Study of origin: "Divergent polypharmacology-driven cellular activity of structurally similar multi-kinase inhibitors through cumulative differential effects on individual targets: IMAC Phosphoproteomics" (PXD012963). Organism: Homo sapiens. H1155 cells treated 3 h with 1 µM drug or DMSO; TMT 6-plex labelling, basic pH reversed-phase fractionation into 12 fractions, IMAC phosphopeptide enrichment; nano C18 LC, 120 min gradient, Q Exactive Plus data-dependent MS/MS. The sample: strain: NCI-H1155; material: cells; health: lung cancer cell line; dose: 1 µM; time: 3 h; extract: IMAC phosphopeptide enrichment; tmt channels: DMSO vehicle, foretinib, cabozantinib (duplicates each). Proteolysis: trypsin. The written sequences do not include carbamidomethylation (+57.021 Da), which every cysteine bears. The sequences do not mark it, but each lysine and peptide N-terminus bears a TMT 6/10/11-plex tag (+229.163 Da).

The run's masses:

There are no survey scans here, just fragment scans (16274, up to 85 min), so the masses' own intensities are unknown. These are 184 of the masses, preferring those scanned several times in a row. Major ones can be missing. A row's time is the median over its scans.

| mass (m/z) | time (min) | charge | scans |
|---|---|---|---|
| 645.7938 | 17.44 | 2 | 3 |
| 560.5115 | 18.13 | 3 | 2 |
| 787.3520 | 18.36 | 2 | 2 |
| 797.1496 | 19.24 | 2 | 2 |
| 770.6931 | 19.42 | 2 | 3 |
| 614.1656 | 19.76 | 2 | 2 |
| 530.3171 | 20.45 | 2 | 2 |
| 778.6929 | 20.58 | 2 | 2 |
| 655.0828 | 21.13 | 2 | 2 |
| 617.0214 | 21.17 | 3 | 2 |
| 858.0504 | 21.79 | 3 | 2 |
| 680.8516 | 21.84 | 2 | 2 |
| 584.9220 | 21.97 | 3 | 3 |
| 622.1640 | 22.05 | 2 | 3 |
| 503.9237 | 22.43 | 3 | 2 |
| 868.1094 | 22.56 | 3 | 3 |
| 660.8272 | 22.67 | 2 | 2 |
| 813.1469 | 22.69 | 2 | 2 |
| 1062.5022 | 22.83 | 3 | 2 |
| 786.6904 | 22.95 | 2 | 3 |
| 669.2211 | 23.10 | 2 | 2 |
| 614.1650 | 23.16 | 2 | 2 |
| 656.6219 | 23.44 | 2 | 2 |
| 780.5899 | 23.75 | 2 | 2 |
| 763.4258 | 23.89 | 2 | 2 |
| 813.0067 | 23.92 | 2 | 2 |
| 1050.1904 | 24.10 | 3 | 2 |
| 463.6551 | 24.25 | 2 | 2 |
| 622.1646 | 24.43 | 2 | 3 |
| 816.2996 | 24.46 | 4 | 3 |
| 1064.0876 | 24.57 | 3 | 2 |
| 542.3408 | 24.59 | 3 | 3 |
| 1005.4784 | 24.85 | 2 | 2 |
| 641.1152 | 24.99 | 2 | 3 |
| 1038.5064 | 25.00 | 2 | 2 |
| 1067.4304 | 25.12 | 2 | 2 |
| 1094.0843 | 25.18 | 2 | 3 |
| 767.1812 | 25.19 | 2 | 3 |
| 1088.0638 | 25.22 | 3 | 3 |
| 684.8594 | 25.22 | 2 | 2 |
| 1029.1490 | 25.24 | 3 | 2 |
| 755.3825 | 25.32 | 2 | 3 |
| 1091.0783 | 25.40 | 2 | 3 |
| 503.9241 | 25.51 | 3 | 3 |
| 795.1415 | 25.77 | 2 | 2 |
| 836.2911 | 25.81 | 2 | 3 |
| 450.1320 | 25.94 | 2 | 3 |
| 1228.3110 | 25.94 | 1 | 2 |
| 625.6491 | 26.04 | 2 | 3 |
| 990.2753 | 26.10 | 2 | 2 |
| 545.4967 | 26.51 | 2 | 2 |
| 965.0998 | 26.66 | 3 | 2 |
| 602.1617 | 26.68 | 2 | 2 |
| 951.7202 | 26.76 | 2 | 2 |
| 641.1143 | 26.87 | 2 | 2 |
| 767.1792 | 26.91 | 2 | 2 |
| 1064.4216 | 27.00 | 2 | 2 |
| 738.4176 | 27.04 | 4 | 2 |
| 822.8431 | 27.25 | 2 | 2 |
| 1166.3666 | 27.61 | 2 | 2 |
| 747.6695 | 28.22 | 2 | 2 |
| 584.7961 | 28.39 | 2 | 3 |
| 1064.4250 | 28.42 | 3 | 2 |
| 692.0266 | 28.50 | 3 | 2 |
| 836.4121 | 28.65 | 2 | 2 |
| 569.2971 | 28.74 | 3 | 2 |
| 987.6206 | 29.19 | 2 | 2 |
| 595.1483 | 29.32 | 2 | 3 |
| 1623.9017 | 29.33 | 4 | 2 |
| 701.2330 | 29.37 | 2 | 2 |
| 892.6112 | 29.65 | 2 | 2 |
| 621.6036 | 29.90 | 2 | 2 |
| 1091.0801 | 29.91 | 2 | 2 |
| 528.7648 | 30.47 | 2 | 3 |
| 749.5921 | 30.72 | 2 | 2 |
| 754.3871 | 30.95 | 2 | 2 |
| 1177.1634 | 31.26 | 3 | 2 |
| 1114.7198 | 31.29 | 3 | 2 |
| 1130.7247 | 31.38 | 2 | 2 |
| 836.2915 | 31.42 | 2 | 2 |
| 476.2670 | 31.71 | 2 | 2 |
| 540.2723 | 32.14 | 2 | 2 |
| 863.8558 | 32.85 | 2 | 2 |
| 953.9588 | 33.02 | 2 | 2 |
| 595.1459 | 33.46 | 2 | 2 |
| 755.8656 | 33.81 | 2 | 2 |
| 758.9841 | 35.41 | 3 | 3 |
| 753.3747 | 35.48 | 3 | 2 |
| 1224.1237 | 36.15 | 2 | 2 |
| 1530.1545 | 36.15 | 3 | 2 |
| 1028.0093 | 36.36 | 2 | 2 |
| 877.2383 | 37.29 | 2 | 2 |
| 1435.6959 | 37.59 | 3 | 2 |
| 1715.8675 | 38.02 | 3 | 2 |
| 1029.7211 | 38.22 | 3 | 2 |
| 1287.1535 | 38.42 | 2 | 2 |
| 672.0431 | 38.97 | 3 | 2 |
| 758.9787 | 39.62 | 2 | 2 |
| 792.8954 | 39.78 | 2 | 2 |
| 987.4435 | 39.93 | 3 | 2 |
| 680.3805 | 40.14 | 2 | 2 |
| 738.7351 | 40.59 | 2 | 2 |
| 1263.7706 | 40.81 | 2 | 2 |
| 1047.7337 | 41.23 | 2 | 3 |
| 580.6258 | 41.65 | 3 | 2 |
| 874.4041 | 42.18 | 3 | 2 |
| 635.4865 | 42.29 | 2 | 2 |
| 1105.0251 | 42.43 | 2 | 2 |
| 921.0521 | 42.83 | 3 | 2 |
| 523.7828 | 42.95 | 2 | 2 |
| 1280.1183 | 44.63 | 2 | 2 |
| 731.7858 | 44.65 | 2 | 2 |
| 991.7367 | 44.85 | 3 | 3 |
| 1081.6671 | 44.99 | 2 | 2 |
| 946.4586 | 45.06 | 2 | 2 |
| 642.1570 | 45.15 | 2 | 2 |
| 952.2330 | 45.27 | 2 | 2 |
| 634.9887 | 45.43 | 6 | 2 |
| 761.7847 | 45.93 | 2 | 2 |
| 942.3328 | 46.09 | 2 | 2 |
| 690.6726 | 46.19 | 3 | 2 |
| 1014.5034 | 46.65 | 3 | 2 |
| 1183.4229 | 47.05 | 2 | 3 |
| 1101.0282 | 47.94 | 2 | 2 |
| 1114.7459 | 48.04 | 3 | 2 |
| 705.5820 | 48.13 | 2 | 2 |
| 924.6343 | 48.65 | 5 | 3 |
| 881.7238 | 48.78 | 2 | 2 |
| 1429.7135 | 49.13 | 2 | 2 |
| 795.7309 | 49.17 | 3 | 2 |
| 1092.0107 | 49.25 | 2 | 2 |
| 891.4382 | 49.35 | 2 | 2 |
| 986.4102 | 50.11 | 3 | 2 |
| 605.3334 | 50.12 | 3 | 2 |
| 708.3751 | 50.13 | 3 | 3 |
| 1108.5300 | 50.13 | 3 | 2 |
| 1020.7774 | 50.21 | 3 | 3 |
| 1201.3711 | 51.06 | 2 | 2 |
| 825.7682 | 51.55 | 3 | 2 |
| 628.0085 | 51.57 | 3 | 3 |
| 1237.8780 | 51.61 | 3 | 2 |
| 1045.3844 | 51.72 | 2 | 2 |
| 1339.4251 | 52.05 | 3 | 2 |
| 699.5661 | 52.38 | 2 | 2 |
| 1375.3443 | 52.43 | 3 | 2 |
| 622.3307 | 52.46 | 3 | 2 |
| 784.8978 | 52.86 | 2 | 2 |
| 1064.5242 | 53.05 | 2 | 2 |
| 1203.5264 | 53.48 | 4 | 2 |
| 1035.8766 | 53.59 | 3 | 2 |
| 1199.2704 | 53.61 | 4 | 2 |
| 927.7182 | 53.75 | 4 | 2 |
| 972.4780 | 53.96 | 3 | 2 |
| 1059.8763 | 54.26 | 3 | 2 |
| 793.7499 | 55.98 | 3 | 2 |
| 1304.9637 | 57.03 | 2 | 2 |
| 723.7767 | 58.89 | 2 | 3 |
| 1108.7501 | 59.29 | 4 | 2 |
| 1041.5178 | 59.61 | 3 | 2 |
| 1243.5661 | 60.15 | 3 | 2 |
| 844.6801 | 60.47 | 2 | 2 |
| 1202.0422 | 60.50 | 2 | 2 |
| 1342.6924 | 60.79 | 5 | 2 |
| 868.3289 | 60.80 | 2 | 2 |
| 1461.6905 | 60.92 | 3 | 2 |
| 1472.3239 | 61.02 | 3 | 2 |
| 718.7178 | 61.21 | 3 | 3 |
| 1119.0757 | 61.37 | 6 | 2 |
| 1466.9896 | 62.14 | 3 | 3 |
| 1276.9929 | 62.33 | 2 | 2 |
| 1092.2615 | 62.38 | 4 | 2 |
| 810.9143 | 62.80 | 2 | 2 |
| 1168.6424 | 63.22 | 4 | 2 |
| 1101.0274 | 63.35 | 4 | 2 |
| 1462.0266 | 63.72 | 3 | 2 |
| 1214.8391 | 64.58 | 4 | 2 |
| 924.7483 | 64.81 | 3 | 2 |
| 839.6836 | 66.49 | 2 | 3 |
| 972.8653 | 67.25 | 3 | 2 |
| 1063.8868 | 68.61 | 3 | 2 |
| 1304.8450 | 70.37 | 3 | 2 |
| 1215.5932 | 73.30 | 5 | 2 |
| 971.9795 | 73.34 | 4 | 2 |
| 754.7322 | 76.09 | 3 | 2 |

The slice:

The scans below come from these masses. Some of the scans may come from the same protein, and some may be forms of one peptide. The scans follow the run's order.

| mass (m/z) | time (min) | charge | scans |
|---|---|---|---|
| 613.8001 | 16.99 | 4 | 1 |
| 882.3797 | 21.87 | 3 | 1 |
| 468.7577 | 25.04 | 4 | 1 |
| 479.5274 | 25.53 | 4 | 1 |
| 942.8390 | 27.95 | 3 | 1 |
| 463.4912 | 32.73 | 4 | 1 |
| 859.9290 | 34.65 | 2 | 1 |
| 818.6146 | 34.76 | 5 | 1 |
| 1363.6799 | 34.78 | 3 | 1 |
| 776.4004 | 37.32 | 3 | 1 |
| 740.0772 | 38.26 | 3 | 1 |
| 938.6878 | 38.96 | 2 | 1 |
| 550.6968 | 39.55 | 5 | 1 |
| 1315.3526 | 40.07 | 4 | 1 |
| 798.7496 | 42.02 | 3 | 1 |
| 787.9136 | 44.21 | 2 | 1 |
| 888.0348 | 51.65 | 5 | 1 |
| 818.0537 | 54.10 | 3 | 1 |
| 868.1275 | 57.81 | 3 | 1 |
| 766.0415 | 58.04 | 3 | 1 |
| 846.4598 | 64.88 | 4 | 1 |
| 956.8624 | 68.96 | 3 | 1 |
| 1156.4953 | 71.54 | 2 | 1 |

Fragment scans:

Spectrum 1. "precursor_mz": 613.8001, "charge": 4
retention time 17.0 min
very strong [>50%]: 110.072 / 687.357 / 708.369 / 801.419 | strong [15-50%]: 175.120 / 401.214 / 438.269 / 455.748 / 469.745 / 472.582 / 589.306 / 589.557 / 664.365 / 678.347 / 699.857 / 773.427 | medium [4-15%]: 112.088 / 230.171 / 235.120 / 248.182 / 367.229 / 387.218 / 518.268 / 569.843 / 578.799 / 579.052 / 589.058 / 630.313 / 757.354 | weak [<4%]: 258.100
Top hit: HAPEHHPGHGDRLS(+79.97)PGERR isolated at M+1
Probability: 90%
Lower-ranked matches: none close
Fragment matches: imm. H (110.072) | imm. R-NH3 (112.088) | y1 (175.120) | whole tag (230.171) | int. HP (235.120) | b1 (367.229) | b5^2 (401.214) | b2 (438.269) | b6^2 (469.745) | b7^2 (518.268) | precursor-H3PO4^4 (589.058) | precursor-H3PO4^4 iso1 (589.306) | precursor-H3PO4^4 iso2 (589.557) | b4 (664.365) | y13-H3PO4^2 (708.369) | y13^2 (757.354) | a5 (773.427) | b5 (801.419)

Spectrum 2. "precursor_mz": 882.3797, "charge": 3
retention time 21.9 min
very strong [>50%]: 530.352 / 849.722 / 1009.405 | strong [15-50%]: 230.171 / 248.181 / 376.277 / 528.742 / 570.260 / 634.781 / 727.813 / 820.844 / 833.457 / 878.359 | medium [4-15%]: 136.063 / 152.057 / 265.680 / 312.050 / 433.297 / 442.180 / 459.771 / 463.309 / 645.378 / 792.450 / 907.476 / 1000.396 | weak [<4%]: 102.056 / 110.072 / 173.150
Top hit: EREHCDT(+79.97)EGEADDFDPGK
Probability: 99%
Lower-ranked matches: none close
Fragment matches: imm. E (102.056) | imm. H (110.072) | whole tag (230.171) | y3^2 (265.680) | y1 (376.277) | y2 (433.297) | b6^2 (528.742) | y3 (530.352) | b7-H3PO4^2 (570.260) | b8-H3PO4^2 (634.781) | y4 (645.378) | b10-H3PO4^2 (727.813) | y5 (792.450) | b12-H3PO4^2 (820.844) | precursor-H3PO4^3 (849.722) | b13-H3PO4^2 (878.359) | y6 (907.476) | b15-H3PO4^2 (1009.405)

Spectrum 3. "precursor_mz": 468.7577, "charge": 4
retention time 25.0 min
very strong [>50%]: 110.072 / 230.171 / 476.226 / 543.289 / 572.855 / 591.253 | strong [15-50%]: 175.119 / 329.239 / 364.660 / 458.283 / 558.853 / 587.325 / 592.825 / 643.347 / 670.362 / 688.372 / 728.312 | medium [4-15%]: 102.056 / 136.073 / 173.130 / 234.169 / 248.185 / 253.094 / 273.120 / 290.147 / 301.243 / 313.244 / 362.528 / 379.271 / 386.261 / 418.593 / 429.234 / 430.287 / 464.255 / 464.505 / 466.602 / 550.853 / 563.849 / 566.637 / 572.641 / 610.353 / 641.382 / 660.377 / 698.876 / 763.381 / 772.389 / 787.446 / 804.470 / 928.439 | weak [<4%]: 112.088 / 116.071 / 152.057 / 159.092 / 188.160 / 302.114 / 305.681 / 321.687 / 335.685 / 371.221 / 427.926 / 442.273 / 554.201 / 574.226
Top hit: VEETVKHDWDR
Probability: 99%
Lower-ranked matches: none close
Fragment matches: imm. E (102.056) | imm. H (110.072) | imm. R-NH3 (112.088) | imm. W (159.092) | y1 (175.119) | whole tag (230.171) | int. HD (253.094) | y2-NH3 (273.120) | y2 (290.147) | a1 (301.243) | int. DW (302.114) | b1 (329.239) | y6^3 (362.528) | y5^2 (364.660) | b7^3 (427.926) | y8^3 (429.234) | a2 (430.287) | b2 (458.283) | precursor-H2O^4 (464.255) | precursor-NH3^4 (464.505) | y3 (476.226) | y6^2 (543.289) | int. HDWD (554.201) | b6-H2O^2 (563.849) | b10^3 (566.637) | b6^2 (572.855) | y4-NH3 (574.226) | b3 (587.325) | y4 (591.253) | y7^2 (592.825) | int. KHD (610.353) | b7^2 (641.382) | y8^2 (643.347) | a4 (660.377) | b4-H2O (670.362) | b4 (688.372) | y5 (728.312) | y10-H2O^2 (763.381) | y10^2 (772.389) | b5 (787.446)

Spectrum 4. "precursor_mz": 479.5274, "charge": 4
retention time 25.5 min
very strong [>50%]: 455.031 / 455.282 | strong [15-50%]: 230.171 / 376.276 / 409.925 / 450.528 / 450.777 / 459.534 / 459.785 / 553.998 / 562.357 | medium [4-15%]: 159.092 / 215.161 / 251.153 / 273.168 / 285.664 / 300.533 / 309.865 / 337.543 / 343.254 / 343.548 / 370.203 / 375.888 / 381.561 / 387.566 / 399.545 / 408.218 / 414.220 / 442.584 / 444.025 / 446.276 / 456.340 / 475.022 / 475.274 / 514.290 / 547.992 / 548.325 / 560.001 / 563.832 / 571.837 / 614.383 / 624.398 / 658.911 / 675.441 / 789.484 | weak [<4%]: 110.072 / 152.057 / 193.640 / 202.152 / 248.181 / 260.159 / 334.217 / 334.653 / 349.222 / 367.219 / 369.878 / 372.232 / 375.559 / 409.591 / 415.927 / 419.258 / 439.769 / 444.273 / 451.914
Top hit: RDS(+79.97)KTNIWK
Probability: 98%
Lower-ranked matches: none close
Fragment matches: imm. W (159.092) | b1^2 (193.640) | whole tag (230.171) | b2^2 (251.153) | y2-NH3^2 (273.168) | b3-H3PO4^2 (285.664) | b3^2 (334.653) | y1 (376.276) | b6^3 (414.220) | b7^3 (451.914) | precursor-H3PO4^4 (455.031) | precursor-H3PO4^4 iso1 (455.282) | precursor-H2O^4 (475.022) | precursor-NH3^4 (475.274) | y2 (562.357) | b6-H3PO4^2 (571.837) | y6^2 (624.398) | y7-H3PO4^2 (658.911) | y3 (675.441) | y4 (789.484)

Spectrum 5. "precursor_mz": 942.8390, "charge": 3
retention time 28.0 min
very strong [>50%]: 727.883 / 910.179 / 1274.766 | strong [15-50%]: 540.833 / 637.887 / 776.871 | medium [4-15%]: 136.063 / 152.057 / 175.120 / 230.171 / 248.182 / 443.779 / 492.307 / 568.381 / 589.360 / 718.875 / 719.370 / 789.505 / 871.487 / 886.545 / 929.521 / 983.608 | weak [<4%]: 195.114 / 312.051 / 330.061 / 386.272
Top hit: RLS(+79.97)SSESPQRDPPPPPPPPPLLR
Probability: 40%
Lower-ranked matches: RLSS(+79.97)SESPQRDPPPPPPPPPLLR, probability 25%; RLSSS(+79.97)ESPQRDPPPPPPPPPLLR, probability 20%; RLSSSES(+79.97)PQRDPPPPPPPPPLLR, probability 15%
Fragment matches, assuming the first: y1 (175.120) | int. PP (195.114) | whole tag (230.171) | b1 (386.272) | y8^2 (443.779) | y9^2 (492.307) | y10^2 (540.833) | b3-H3PO4 (568.381) | y11^2 (589.360) | y12^2 (637.887) | b11-H3PO4^2 (727.883) | b11^2 (776.871) | y7 (789.505) | b6-H3PO4 (871.487) | y8 (886.545) | precursor-H3PO4^3 (910.179) | y17^2 (929.521) | y9 (983.608) | y12 (1274.766)

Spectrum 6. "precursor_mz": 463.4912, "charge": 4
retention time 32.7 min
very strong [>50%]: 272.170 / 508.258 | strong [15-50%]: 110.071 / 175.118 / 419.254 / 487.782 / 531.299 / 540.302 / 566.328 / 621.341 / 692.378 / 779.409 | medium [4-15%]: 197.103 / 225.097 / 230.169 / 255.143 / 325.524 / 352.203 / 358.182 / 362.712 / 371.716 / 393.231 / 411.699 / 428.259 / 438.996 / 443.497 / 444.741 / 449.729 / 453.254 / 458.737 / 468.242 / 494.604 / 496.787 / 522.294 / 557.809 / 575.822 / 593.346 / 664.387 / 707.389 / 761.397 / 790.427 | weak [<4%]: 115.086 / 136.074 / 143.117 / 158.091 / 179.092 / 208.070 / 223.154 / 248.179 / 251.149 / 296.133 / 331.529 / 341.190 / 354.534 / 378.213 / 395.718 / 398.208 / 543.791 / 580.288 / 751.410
Top hit: YDLASHLGIRGS(+79.97)PR
Probability: 99%
Lower-ranked matches: none close
Fragment matches: imm. H (110.071) | imm. Y (136.074) | y1-NH3 (158.091) | y1 (175.118) | int. SH-CO (197.103) | int. HL-CO (223.154) | int. SH (225.097) | whole tag (230.169) | int. HL (251.149) | y2-NH3 (255.143) | y2 (272.170) | int. ASH (296.133) | y3-H3PO4 (341.190) | y9^3 (358.182) | y7-H3PO4^2 (362.712) | b1 (393.231) | y4-H3PO4 (398.208) | y7^2 (411.699) | y8-H3PO4^2 (419.254) | precursor-H3PO4^4 (438.996) | b6-H2O^2 (449.729) | b6^2 (458.737) | y8^2 (468.242) | y9-H3PO4^2 (487.782) | b2 (508.258) | y10-H3PO4^2 (531.299) | b8^2 (543.791) | y10^2 (580.288) | a3 (593.346) | b3 (621.341) | a4 (664.387) | b4 (692.378) | a5 (751.410) | b5-H2O (761.397) | b5 (779.409)

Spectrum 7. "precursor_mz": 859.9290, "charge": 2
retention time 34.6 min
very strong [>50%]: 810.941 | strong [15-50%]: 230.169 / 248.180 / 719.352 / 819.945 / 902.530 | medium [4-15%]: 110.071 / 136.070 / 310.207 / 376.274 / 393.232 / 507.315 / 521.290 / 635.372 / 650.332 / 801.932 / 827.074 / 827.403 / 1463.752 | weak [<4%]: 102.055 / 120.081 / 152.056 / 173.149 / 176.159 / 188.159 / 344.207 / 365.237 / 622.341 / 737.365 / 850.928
Top hit: YQES(+79.97)PGIQMK
Probability: 99%
Lower-ranked matches: none close
Fragment matches: imm. E (102.055) | whole tag (230.169) | a1 (365.237) | y1 (376.274) | b1 (393.232) | y2 (507.315) | b2 (521.290) | a3 (622.341) | y3 (635.372) | b3 (650.332) | b4-H3PO4 (719.352) | precursor-H3PO4^2 (810.941) | precursor-H2O^2 (850.928) | y6 (902.530)

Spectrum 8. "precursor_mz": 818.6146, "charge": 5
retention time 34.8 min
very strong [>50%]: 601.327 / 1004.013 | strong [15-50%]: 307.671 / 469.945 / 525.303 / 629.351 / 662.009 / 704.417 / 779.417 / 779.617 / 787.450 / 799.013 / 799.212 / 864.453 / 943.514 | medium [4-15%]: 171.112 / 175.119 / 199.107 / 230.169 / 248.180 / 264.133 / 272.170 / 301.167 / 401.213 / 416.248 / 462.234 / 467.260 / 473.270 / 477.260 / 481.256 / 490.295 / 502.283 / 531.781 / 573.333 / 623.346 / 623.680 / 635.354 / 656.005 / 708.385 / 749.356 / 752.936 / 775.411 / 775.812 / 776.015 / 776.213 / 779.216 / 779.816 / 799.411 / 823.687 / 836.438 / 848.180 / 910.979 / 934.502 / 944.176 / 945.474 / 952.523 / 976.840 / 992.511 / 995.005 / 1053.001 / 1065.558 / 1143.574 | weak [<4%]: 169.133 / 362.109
Top hit: WGQPPS(+79.97)PTPVPRPPDADPNTPS(+79.97)PKPLEGRPER isolated at M+1
Probability: 85%
Lower-ranked matches: something unlisted, probability 15%
Fragment matches: int. PT-CO (171.112) | y1 (175.119) | int. PT (199.107) | whole tag (230.169) | y5^2 (307.671) | int. PPS(+79.97) (362.109) | y3 (401.213) | b1 (416.248) | y10^3 (469.945) | b2 (473.270) | y8^2 (477.260) | a3 (573.333) | b3 (601.327) | y15^3 (662.009) | y10^2 (704.417) | y12-H3PO4^2 (787.450) | y12^2 (836.438) | b6-H3PO4 (864.453) | b15-H3PO4^2 (910.979) | y15-H3PO4^2 (943.514) | y24^3 (976.840) | y15^2 (992.511) | b17-H3PO4^2 (1004.013) | b17^2 (1053.001)

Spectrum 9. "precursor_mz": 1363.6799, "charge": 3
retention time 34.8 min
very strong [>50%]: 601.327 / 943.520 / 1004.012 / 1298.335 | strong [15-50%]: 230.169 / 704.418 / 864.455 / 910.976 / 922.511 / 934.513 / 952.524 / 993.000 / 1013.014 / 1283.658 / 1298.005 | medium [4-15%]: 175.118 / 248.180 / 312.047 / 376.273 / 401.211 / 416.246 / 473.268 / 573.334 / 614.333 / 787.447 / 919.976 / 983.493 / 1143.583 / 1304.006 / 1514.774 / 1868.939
Top hit: WGQPPS(+79.97)PTPVPRPPDADPNTPS(+79.97)PKPLEGRPER isolated at M+1
Probability: 55%
Lower-ranked matches: WGQPPSPT(+79.97)PVPRPPDADPNTPS(+79.97)PKPLEGRPER isolated at M+1, probability 15%; WGQPPS(+79.97)PTPVPRPPDADPNT(+79.97)PSPKPLEGRPER isolated at M+1, probability 10%; something unlisted, probability 20%
Fragment matches, assuming the first: y1 (175.118) | whole tag (230.169) | y3 (401.211) | b1 (416.246) | b2 (473.268) | a3 (573.334) | b3 (601.327) | y5 (614.333) | y10^2 (704.418) | y12-H3PO4^2 (787.447) | b6-H3PO4 (864.455) | b15-H3PO4^2 (910.976) | y15-H3PO4^2 (943.520) | y15-H2O^2 (983.493) | b17-H3PO4^2 (1004.012) | y14-H2O (1868.939)

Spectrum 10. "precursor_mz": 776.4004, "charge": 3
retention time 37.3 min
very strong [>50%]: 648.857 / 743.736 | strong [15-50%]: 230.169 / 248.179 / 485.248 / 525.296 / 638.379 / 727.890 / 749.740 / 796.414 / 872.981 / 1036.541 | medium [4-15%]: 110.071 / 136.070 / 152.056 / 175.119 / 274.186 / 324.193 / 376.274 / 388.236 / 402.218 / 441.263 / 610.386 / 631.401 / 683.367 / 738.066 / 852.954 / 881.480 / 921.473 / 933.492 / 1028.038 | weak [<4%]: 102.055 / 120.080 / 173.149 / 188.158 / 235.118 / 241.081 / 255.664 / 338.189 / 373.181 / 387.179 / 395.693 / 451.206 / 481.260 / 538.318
Top hit: GTHLPES(+79.97)PKLEDFYR
Probability: 99%
Lower-ranked matches: none close
Fragment matches: imm. E (102.055) | imm. H (110.071) | imm. F (120.080) | y1 (175.119) | whole tag (230.169) | b2 (388.236) | y3 (485.248) | b3 (525.296) | a4 (610.386) | b4 (638.379) | y8^2 (648.857) | y9-H3PO4^2 (683.367) | precursor-H3PO4^3 (743.736) | y11-H3PO4^2 (796.414) | y12-H3PO4^2 (852.954) | b12-H3PO4^2 (872.981) | b7-H3PO4 (933.492) | b14-H3PO4^2 (1028.038)

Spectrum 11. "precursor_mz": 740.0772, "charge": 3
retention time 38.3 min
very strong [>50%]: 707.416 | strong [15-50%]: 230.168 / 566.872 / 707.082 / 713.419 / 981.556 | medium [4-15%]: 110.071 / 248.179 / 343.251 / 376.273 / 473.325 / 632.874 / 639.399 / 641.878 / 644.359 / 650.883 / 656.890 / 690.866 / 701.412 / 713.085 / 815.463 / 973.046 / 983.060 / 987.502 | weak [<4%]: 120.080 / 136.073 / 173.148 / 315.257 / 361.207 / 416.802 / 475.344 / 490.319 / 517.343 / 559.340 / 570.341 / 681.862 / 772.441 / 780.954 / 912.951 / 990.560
Top hit: LFS(+79.97)QGQDVSNKVK isolated at M+1
Probability: 99%
Lower-ranked matches: none close
Fragment matches: imm. F (120.080) | whole tag (230.168) | a1 (315.257) | b1 (343.251) | y1 (376.273) | y3^2 (416.802) | y2 (475.344) | b2 (490.319) | y5^2 (517.343) | b3-H3PO4 (559.340) | y6^2 (566.872) | precursor-H3PO4^3 (707.082) | precursor-H3PO4^3 iso1 (707.416) | y10-NH3^2 (772.441) | y10^2 (780.954) | y11-H3PO4^2 (815.463) | b7-H3PO4 (987.502)

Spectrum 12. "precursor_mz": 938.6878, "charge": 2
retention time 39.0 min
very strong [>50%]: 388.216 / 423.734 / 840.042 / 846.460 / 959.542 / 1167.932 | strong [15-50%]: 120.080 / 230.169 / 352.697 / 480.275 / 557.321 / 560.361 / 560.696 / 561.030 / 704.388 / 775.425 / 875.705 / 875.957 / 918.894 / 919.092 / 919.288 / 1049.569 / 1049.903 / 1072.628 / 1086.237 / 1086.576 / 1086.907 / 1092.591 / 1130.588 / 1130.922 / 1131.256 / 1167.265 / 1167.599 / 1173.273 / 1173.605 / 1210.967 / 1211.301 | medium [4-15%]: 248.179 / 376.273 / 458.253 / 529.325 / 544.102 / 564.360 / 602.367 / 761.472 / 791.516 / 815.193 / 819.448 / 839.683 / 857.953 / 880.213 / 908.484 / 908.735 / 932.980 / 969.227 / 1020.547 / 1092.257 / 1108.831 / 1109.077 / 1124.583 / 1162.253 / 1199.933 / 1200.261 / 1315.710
Top hit: no confident match

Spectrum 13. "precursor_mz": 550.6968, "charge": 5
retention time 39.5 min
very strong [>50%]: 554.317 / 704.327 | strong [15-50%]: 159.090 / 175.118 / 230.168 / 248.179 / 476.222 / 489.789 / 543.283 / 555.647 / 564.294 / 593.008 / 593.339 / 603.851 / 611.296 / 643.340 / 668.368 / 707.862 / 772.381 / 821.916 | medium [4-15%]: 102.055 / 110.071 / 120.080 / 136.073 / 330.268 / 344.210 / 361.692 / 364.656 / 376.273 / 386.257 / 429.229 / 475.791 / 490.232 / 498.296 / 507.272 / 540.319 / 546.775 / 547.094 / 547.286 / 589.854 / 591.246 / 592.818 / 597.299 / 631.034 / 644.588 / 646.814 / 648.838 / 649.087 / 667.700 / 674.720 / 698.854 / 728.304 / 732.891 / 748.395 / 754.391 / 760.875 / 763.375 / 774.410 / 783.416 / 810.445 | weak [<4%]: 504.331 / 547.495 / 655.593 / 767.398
Against scan 3, this peptide measures about 877.45 Da heavier. Shared peaks include that scan's y4, y5, y5^2, y6^2, y7^2, y8^2, y8^3 and y10^2.
Top hit: NYGWKVEETVKHDWDR
Probability: 99%
Lower-ranked matches: none close
Fragment matches: imm. E (102.055) | imm. H (110.071) | imm. Y (136.073) | imm. W (159.090) | y1 (175.118) | whole tag (230.168) | b1 (344.210) | y5^2 (364.656) | y8^3 (429.229) | y3 (476.222) | b2 (507.272) | y6^2 (543.283) | precursor-H2O^5 (547.094) | precursor-NH3^5 (547.286) | b5^2 (554.317) | b3 (564.294) | y4 (591.246) | y7^2 (592.818) | b6^2 (603.851) | y8^2 (643.340) | b7^2 (668.368) | b11^3 (674.720) | y9-H2O^2 (698.854) | y9^2 (707.862) | y5 (728.304) | b8^2 (732.891) | y14^3 (748.395) | y10-H2O^2 (763.375) | y10^2 (772.381) | b9-H2O^2 (774.410) | b9^2 (783.416) | y11^2 (821.916)

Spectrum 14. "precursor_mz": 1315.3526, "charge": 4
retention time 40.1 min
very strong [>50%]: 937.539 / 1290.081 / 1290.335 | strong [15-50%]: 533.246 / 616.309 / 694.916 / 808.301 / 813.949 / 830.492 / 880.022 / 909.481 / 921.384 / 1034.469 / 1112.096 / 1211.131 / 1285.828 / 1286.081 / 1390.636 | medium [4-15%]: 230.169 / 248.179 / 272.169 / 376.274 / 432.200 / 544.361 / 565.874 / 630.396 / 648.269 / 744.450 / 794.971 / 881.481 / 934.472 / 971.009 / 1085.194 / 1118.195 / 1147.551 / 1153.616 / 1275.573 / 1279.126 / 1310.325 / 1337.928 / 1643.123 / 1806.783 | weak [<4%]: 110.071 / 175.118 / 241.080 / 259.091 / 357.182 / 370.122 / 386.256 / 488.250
Top hit: KKGEEEVTAVDGYET(+79.97)DHQDYCEVCQQGGEIILCDTCPR isolated at M+2
Probability: 50%
Lower-ranked matches: KKGEEEVTAVDGYETDHQDY(+79.97)CEVCQQGGEIILCDTCPR isolated at M+2, probability 35%; KKGEEEVTAVDGY(+79.97)ETDHQDYCEVCQQGGEIILCDTCPR isolated at M+2, probability 5%
Fragment matches, assuming the first: imm. H (110.071) | y1 (175.118) | whole tag (230.169) | int. EE-H2O (241.080) | int. EE (259.091) | y2 (272.169) | y3 (432.200) | y4 (533.246) | b4^2 (565.874) | b5^2 (630.396) | y5 (648.269) | b6^2 (694.916) | b7^2 (744.450) | b8^2 (794.971) | y6 (808.301) | b9^2 (830.492) | b10^2 (880.022) | y7 (921.384) | b11^2 (937.539) | y8 (1034.469) | b14^2 (1112.096) | y9 (1147.551) | b15-H3PO4^2 (1153.616) | b16-H3PO4^2 (1211.131) | y12 (1390.636) | y15 (1806.783)

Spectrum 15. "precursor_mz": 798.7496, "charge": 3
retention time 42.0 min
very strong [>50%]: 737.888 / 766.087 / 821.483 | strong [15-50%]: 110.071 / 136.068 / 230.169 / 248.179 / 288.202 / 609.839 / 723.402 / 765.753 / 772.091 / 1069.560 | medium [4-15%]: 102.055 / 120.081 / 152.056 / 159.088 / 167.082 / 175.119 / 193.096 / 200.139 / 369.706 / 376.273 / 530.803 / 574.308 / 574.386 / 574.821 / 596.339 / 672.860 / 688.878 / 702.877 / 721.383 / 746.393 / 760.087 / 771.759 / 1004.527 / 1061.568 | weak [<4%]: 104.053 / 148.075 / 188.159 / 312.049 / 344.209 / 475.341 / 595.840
Top hit: NTEKESAWS(+79.97)PPPIEIR isolated at M+2
Probability: 99%
Lower-ranked matches: none close
Fragment matches: imm. E (102.055) | y1 (175.119) | whole tag (230.169) | y2 (288.202) | b1 (344.209) | b5^2 (530.803) | b3 (574.308) | b7^2 (609.839) | b8^2 (702.877) | y7 (821.483)

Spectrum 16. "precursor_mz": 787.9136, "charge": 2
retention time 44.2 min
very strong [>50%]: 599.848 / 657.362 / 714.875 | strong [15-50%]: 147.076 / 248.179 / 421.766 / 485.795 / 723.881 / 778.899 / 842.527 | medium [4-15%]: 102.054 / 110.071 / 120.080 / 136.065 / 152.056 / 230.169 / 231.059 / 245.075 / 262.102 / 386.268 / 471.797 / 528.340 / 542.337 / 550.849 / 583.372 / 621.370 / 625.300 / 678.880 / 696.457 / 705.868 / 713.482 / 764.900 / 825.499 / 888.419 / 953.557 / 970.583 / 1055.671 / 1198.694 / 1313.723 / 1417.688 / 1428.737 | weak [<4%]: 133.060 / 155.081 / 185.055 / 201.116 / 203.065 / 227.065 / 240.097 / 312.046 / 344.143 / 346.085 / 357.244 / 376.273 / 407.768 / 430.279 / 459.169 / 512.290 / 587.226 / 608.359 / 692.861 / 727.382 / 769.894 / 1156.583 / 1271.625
Top hit: RTLLEQLDDDQ
Probability: 99%
Lower-ranked matches: none close
Fragment matches: imm. E (102.054) | y1 (147.076) | int. DD-CO (203.065) | whole tag (230.169) | int. DD (231.059) | y2-NH3 (245.075) | y2 (262.102) | int. LDD (344.143) | int. DDD (346.085) | b1 (386.268) | b5^2 (421.766) | int. LDDD (459.169) | b6^2 (485.795) | b7^2 (542.337) | b3-NH3 (583.372) | y5-H2O (587.226) | b8^2 (599.848) | b9^2 (657.362) | b4-NH3 (696.457) | b10-H2O^2 (705.868) | b4 (713.482) | b10^2 (714.875) | precursor-H2O^2 (778.899) | b5-NH3 (825.499) | b5 (842.527) | b6-NH3 (953.557) | b6 (970.583) | b8 (1198.694) | b9 (1313.723) | b10 (1428.737)

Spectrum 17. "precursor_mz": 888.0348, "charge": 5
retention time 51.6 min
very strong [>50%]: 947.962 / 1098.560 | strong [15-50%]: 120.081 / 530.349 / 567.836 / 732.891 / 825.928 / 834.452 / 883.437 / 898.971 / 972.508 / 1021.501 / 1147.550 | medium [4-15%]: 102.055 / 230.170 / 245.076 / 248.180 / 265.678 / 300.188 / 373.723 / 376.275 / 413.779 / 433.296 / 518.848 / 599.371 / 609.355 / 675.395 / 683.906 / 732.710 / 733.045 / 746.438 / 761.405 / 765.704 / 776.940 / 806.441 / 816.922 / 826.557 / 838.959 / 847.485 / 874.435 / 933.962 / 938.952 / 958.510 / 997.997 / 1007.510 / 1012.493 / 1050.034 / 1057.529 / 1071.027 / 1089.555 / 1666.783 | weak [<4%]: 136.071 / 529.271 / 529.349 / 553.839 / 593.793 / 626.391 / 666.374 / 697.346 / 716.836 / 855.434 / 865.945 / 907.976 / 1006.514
Top hit: VKAS(+79.97)PITNDGEDEFVPSDGLDKDEYTFS(+79.97)PGK isolated at M+2
Probability: 99%
Lower-ranked matches: none close
Fragment matches: imm. E (102.055) | imm. F (120.081) | whole tag (230.170) | int. ED (245.076) | y3^2 (265.678) | y4-H3PO4^2 (300.188) | y5-H3PO4^2 (373.723) | y1 (376.275) | b4-H3PO4^2 (413.779) | y2 (433.296) | b6-H3PO4^2 (518.848) | y3 (530.349) | b6^2 (567.836) | y4-H3PO4 (599.371) | b7-H2O^2 (609.355) | b8-H3PO4^2 (626.391) | b8-H2O^2 (666.374) | b9-H3PO4^2 (683.906) | y4 (697.346) | b9^2 (732.891) | y5-H3PO4 (746.438) | b10^2 (761.405) | b11-H3PO4^2 (776.940) | y10-H3PO4^2 (806.441) | b11-H2O^2 (816.922) | b11^2 (825.928) | b4-H3PO4 (826.557) | b12-H3PO4^2 (834.452) | y6-H3PO4 (847.485) | y10^2 (855.434) | b12-H2O^2 (874.435) | b12^2 (883.437) | b13-H3PO4^2 (898.971) | b13-H2O^2 (938.952) | b13^2 (947.962) | b14-H3PO4^2 (972.508) | y13^2 (997.997) | y14-H3PO4^2 (1006.514) | b14-H2O^2 (1012.493) | b14^2 (1021.501) | y15-H3PO4^2 (1050.034) | b15^2 (1071.027) | y16-H3PO4^2 (1098.560) | y16^2 (1147.550)

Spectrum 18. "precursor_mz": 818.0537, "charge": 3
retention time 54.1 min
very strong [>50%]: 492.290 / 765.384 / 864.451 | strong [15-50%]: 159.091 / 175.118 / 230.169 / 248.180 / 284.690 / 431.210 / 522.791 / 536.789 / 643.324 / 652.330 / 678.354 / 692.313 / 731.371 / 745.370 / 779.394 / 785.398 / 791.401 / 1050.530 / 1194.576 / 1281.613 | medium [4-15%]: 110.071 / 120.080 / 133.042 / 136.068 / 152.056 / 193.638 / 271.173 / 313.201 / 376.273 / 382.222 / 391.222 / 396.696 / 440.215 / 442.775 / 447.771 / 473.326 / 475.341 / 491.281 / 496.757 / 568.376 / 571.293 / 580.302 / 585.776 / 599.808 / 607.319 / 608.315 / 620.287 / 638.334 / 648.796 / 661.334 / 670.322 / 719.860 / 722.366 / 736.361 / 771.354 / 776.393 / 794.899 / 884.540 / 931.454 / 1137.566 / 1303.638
Top hit: RLS(+79.97)GSSLCSGSWVSADGFLR isolated at M+1
Probability: 98%
Lower-ranked matches: none close
Fragment matches: imm. F (120.080) | imm. C(cam) (133.042) | imm. W (159.091) | y1 (175.118) | b1^2 (193.638) | whole tag (230.169) | y2-NH3 (271.173) | b3-H3PO4^2 (284.690) | b4-H3PO4^2 (313.201) | b5-H2O^2 (396.696) | b6-H2O^2 (440.215) | y4 (492.290) | b7-H2O^2 (496.757) | b8-H3PO4^2 (536.789) | b3-H3PO4 (568.376) | b9-H3PO4^2 (580.302) | b8^2 (585.776) | y5 (607.319) | b9-H2O^2 (620.287) | b10-H2O^2 (648.796) | b11-H3PO4^2 (652.330) | y6 (678.354) | b11-H2O^2 (692.313) | b12-H3PO4^2 (745.370) | y7 (765.384) | b13-H3PO4^2 (794.899) | y8 (864.451) | b16-H3PO4^2 (931.454) | y9 (1050.530) | y10 (1137.566) | y11 (1194.576) | y12 (1281.613)

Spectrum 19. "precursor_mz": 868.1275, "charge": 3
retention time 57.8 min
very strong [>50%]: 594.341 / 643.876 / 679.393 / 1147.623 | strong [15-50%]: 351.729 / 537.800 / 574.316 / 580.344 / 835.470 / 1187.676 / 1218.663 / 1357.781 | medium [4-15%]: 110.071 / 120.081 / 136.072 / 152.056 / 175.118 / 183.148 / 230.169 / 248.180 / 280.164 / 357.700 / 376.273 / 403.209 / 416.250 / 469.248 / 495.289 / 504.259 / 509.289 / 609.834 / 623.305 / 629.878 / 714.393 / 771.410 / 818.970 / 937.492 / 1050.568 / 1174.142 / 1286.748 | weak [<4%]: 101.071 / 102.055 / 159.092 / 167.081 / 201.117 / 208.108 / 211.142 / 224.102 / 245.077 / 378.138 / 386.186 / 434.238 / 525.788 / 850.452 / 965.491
Top hit: KDEWGLVAPIS(+79.97)PGPLTPMR
Probability: 99%
Lower-ranked matches: none close
Fragment matches: imm. E (102.055) | imm. W (159.092) | y1 (175.118) | int. PI-CO (183.148) | int. PI (211.142) | whole tag (230.169) | int. DE (245.077) | b2^2 (351.729) | y6^2 (357.700) | int. PIS(+79.97) (378.138) | y3-NH3 (386.186) | y3 (403.209) | b3^2 (416.250) | y9-H3PO4^2 (469.248) | y4 (504.259) | b4^2 (509.289) | y10-H3PO4^2 (525.788) | b5^2 (537.800) | y11-H3PO4^2 (574.316) | b6^2 (594.341) | y12-H3PO4^2 (609.834) | y11^2 (623.305) | b7^2 (643.876) | b8^2 (679.393) | y6 (714.393) | y7 (771.410) | b11-H3PO4^2 (818.970) | precursor-H3PO4^3 (835.470) | y8-H2O (850.452) | y9-H3PO4 (937.492) | y10-H3PO4 (1050.568) | y11-H3PO4 (1147.623) | b6 (1187.676) | y12-H3PO4 (1218.663) | b7 (1286.748) | b8 (1357.781)

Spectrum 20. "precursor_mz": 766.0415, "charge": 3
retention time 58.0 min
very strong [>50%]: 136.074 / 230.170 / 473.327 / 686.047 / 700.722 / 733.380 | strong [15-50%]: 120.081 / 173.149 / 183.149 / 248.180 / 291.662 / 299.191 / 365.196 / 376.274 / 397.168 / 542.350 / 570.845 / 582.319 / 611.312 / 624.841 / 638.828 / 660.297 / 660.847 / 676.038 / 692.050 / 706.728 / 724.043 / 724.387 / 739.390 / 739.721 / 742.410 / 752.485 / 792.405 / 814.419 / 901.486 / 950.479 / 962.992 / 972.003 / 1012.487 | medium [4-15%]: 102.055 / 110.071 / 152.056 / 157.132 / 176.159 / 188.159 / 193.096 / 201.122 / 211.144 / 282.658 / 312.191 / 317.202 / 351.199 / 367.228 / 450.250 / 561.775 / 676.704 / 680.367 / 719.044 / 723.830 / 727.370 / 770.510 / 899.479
Top hit: unassigned

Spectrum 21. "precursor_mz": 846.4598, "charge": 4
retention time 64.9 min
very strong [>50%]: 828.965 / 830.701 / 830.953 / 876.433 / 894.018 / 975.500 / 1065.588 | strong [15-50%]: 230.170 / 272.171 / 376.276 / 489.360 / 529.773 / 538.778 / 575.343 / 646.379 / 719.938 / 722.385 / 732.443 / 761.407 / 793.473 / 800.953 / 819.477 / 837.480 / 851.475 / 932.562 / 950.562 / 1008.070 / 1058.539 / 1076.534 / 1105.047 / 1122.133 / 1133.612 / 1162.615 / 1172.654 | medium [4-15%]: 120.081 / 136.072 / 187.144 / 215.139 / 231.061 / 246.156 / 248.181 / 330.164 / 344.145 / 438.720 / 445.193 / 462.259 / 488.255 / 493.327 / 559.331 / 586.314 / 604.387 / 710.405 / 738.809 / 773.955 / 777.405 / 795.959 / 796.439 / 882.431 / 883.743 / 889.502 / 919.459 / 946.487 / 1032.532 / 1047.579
Top hit: MTLADDVTLDDLIM(+15.99)AKDDLSGADIK
Probability: 99%
Lower-ranked matches: none close
Fragment matches: whole tag (230.170) | int. TLD (330.164) | int. LDD (344.145) | y1 (376.276) | int. TLDD (445.193) | b2 (462.259) | y2 (489.360) | b3 (575.343) | y3 (604.387) | b4 (646.379) | y5 (732.443) | b5 (761.407) | y11^2 (795.959) | y6 (819.477) | b6 (876.433) | y7 (932.562) | b7 (975.500) | y8 (1047.579) | b8-H2O (1058.539) | y9 (1162.615)

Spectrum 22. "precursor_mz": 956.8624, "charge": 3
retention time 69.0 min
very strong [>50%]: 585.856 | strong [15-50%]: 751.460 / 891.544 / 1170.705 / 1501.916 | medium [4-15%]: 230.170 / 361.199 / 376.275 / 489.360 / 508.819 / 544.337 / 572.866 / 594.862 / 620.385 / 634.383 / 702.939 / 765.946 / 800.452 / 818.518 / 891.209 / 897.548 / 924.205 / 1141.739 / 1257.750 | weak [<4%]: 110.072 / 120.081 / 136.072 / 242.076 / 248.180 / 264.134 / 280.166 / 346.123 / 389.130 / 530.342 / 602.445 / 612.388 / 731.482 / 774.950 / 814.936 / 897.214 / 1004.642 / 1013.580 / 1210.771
Top hit: MLGQKAT(+79.97)PPPS(+79.97)PLLSELLK isolated at M+1
Probability: 99%
Lower-ranked matches: none close
Fragment matches: whole tag (230.170) | y1 (376.275) | y2 (489.360) | b5^2 (508.819) | b6^2 (544.337) | b7-H3PO4^2 (585.856) | y3 (602.445) | b8-H3PO4^2 (634.383) | y11-H3PO4^2 (702.939) | y4 (731.482) | y12-H3PO4^2 (751.460) | y12^2 (800.452) | b11-H3PO4^2 (814.936) | y5 (818.518) | y8 (1141.739) | b7-H3PO4 (1170.705) | y9-H3PO4 (1210.771) | y12-H3PO4 (1501.916)

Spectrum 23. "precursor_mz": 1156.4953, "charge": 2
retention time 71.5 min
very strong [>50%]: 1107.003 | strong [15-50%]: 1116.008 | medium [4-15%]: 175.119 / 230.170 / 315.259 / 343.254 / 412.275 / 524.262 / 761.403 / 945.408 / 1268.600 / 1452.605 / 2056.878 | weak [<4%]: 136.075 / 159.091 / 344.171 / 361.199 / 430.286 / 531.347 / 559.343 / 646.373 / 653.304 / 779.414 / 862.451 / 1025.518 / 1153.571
Top hit: LSFS(+79.97)DTYQDYEEYWR isolated at M+1
Probability: 55%
Lower-ranked matches: LS(+79.97)FSDTYQDYEEYWR isolated at M+1, probability 35%
Fragment matches, assuming the first: imm. Y (136.075) | imm. W (159.091) | y1 (175.119) | whole tag (230.170) | a1 (315.259) | b1 (343.254) | y2-NH3 (344.171) | y2 (361.199) | b2-H2O (412.275) | b2 (430.286) | y3 (524.262) | b3-H2O (559.343) | b4-H3PO4 (646.373) | y4 (653.304) | b5-H3PO4 (761.403) | b6-H3PO4 (862.451) | y6 (945.408) | b7-H3PO4 (1025.518) | precursor-H3PO4^2 (1107.003) | b8-H3PO4 (1153.571) | b9-H3PO4 (1268.600) | y10 (1452.605)

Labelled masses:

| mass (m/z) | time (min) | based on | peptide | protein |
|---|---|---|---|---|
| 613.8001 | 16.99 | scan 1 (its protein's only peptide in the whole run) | HAPEHHPGHGDRLS(+79.97)PGERR isolated at M+1 | USP42 (rests on one peptide) |
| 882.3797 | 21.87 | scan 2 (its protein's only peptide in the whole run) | EREHCDT(+79.97)EGEADDFDPGK | BRD9 (rests on one peptide) |
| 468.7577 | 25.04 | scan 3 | VEETVKHDWDR | TXNRD1 |
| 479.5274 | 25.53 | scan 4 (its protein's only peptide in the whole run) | RDS(+79.97)KTNIWK | FAM171B (rests on one peptide) |
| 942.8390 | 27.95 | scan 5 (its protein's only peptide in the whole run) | RLS(+79.97)SSESPQRDPPPPPPPPPLLR (site uncertain) | TSPYL2 (rests on one peptide) |
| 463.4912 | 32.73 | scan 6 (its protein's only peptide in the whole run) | YDLASHLGIRGS(+79.97)PR | MTCL3 (rests on one peptide) |
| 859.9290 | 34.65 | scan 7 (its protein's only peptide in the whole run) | YQES(+79.97)PGIQMK | DDX20 (rests on one peptide) |
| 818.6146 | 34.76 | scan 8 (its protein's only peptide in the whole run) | WGQPPS(+79.97)PTPVPRPPDADPNTPS(+79.97)PKPLEGRPER isolated at M+1 | CHD4 (rests on one peptide) |
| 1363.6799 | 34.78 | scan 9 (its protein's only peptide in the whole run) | WGQPPS(+79.97)PTPVPRPPDADPNTPS(+79.97)PKPLEGRPER isolated at M+1 (uncertain) | CHD4, if the peptide is right (rests on one peptide) |
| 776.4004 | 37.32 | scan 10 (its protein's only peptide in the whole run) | GTHLPES(+79.97)PKLEDFYR | BRPF3 (rests on one peptide) |
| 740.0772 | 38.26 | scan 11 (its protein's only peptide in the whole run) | LFS(+79.97)QGQDVSNKVK isolated at M+1 | AFDN (rests on one peptide) |
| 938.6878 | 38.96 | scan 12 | not assigned | - |
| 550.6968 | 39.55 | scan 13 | NYGWKVEETVKHDWDR | TXNRD1 |
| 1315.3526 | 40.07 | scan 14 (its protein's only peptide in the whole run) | KKGEEEVTAVDGYET(+79.97)DHQDYCEVCQQGGEIILCDTCPR isolated at M+2 (site uncertain) | CHD4 (rests on one peptide) |
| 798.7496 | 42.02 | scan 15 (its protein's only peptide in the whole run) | NTEKESAWS(+79.97)PPPIEIR isolated at M+2 | AHCTF1 (rests on one peptide) |
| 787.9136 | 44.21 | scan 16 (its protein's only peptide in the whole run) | RTLLEQLDDDQ | PRPF40A (rests on one peptide) |
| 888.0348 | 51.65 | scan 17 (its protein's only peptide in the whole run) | VKAS(+79.97)PITNDGEDEFVPSDGLDKDEYTFS(+79.97)PGK isolated at M+2 | TOP2B (rests on one peptide) |
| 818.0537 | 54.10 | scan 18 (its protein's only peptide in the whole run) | RLS(+79.97)GSSLCSGSWVSADGFLR isolated at M+1 | PRPF40A (rests on one peptide) |
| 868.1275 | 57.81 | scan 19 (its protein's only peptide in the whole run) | KDEWGLVAPIS(+79.97)PGPLTPMR | MAP2 (rests on one peptide) |
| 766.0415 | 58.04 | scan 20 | not assigned | - |
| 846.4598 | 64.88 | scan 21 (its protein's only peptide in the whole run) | MTLADDVTLDDLIM(+15.99)AKDDLSGADIK | PSMC1 (rests on one peptide) |
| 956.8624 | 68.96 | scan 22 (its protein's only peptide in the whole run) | MLGQKAT(+79.97)PPPS(+79.97)PLLSELLK isolated at M+1 | BRD8 (or a close relative) (rests on one peptide) |
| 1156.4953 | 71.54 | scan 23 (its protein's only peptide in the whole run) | LSFS(+79.97)DTYQDYEEYWR isolated at M+1 (site uncertain) | DDX20 (rests on one peptide) |

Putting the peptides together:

- Scans 3 and 13: 2 peptides of Thioredoxin reductase 1, cytoplasmic (TXNRD1, Q16881). These scans cover residues 235-250 of its 649 residues.
- Scans 7 and 23: 2 peptides of Probable ATP-dependent RNA helicase DDX20 (DDX20, Q9UHI6). These scans cover residues 711-720 and 764-778 of its 824 residues.
- Scans 8 and 14: 2 peptides of Chromodomain-helicase-DNA-binding protein 4 (CHD4, Q14839). These scans cover residues 353-390 and 510-541 of its 1912 residues. Scan 9 may belong here too.
- Scans 16 and 18: 2 peptides of Pre-mRNA-processing factor 40 homolog A (PRPF40A, O75400). These scans cover residues 32-51 and 947-957 of its 957 residues.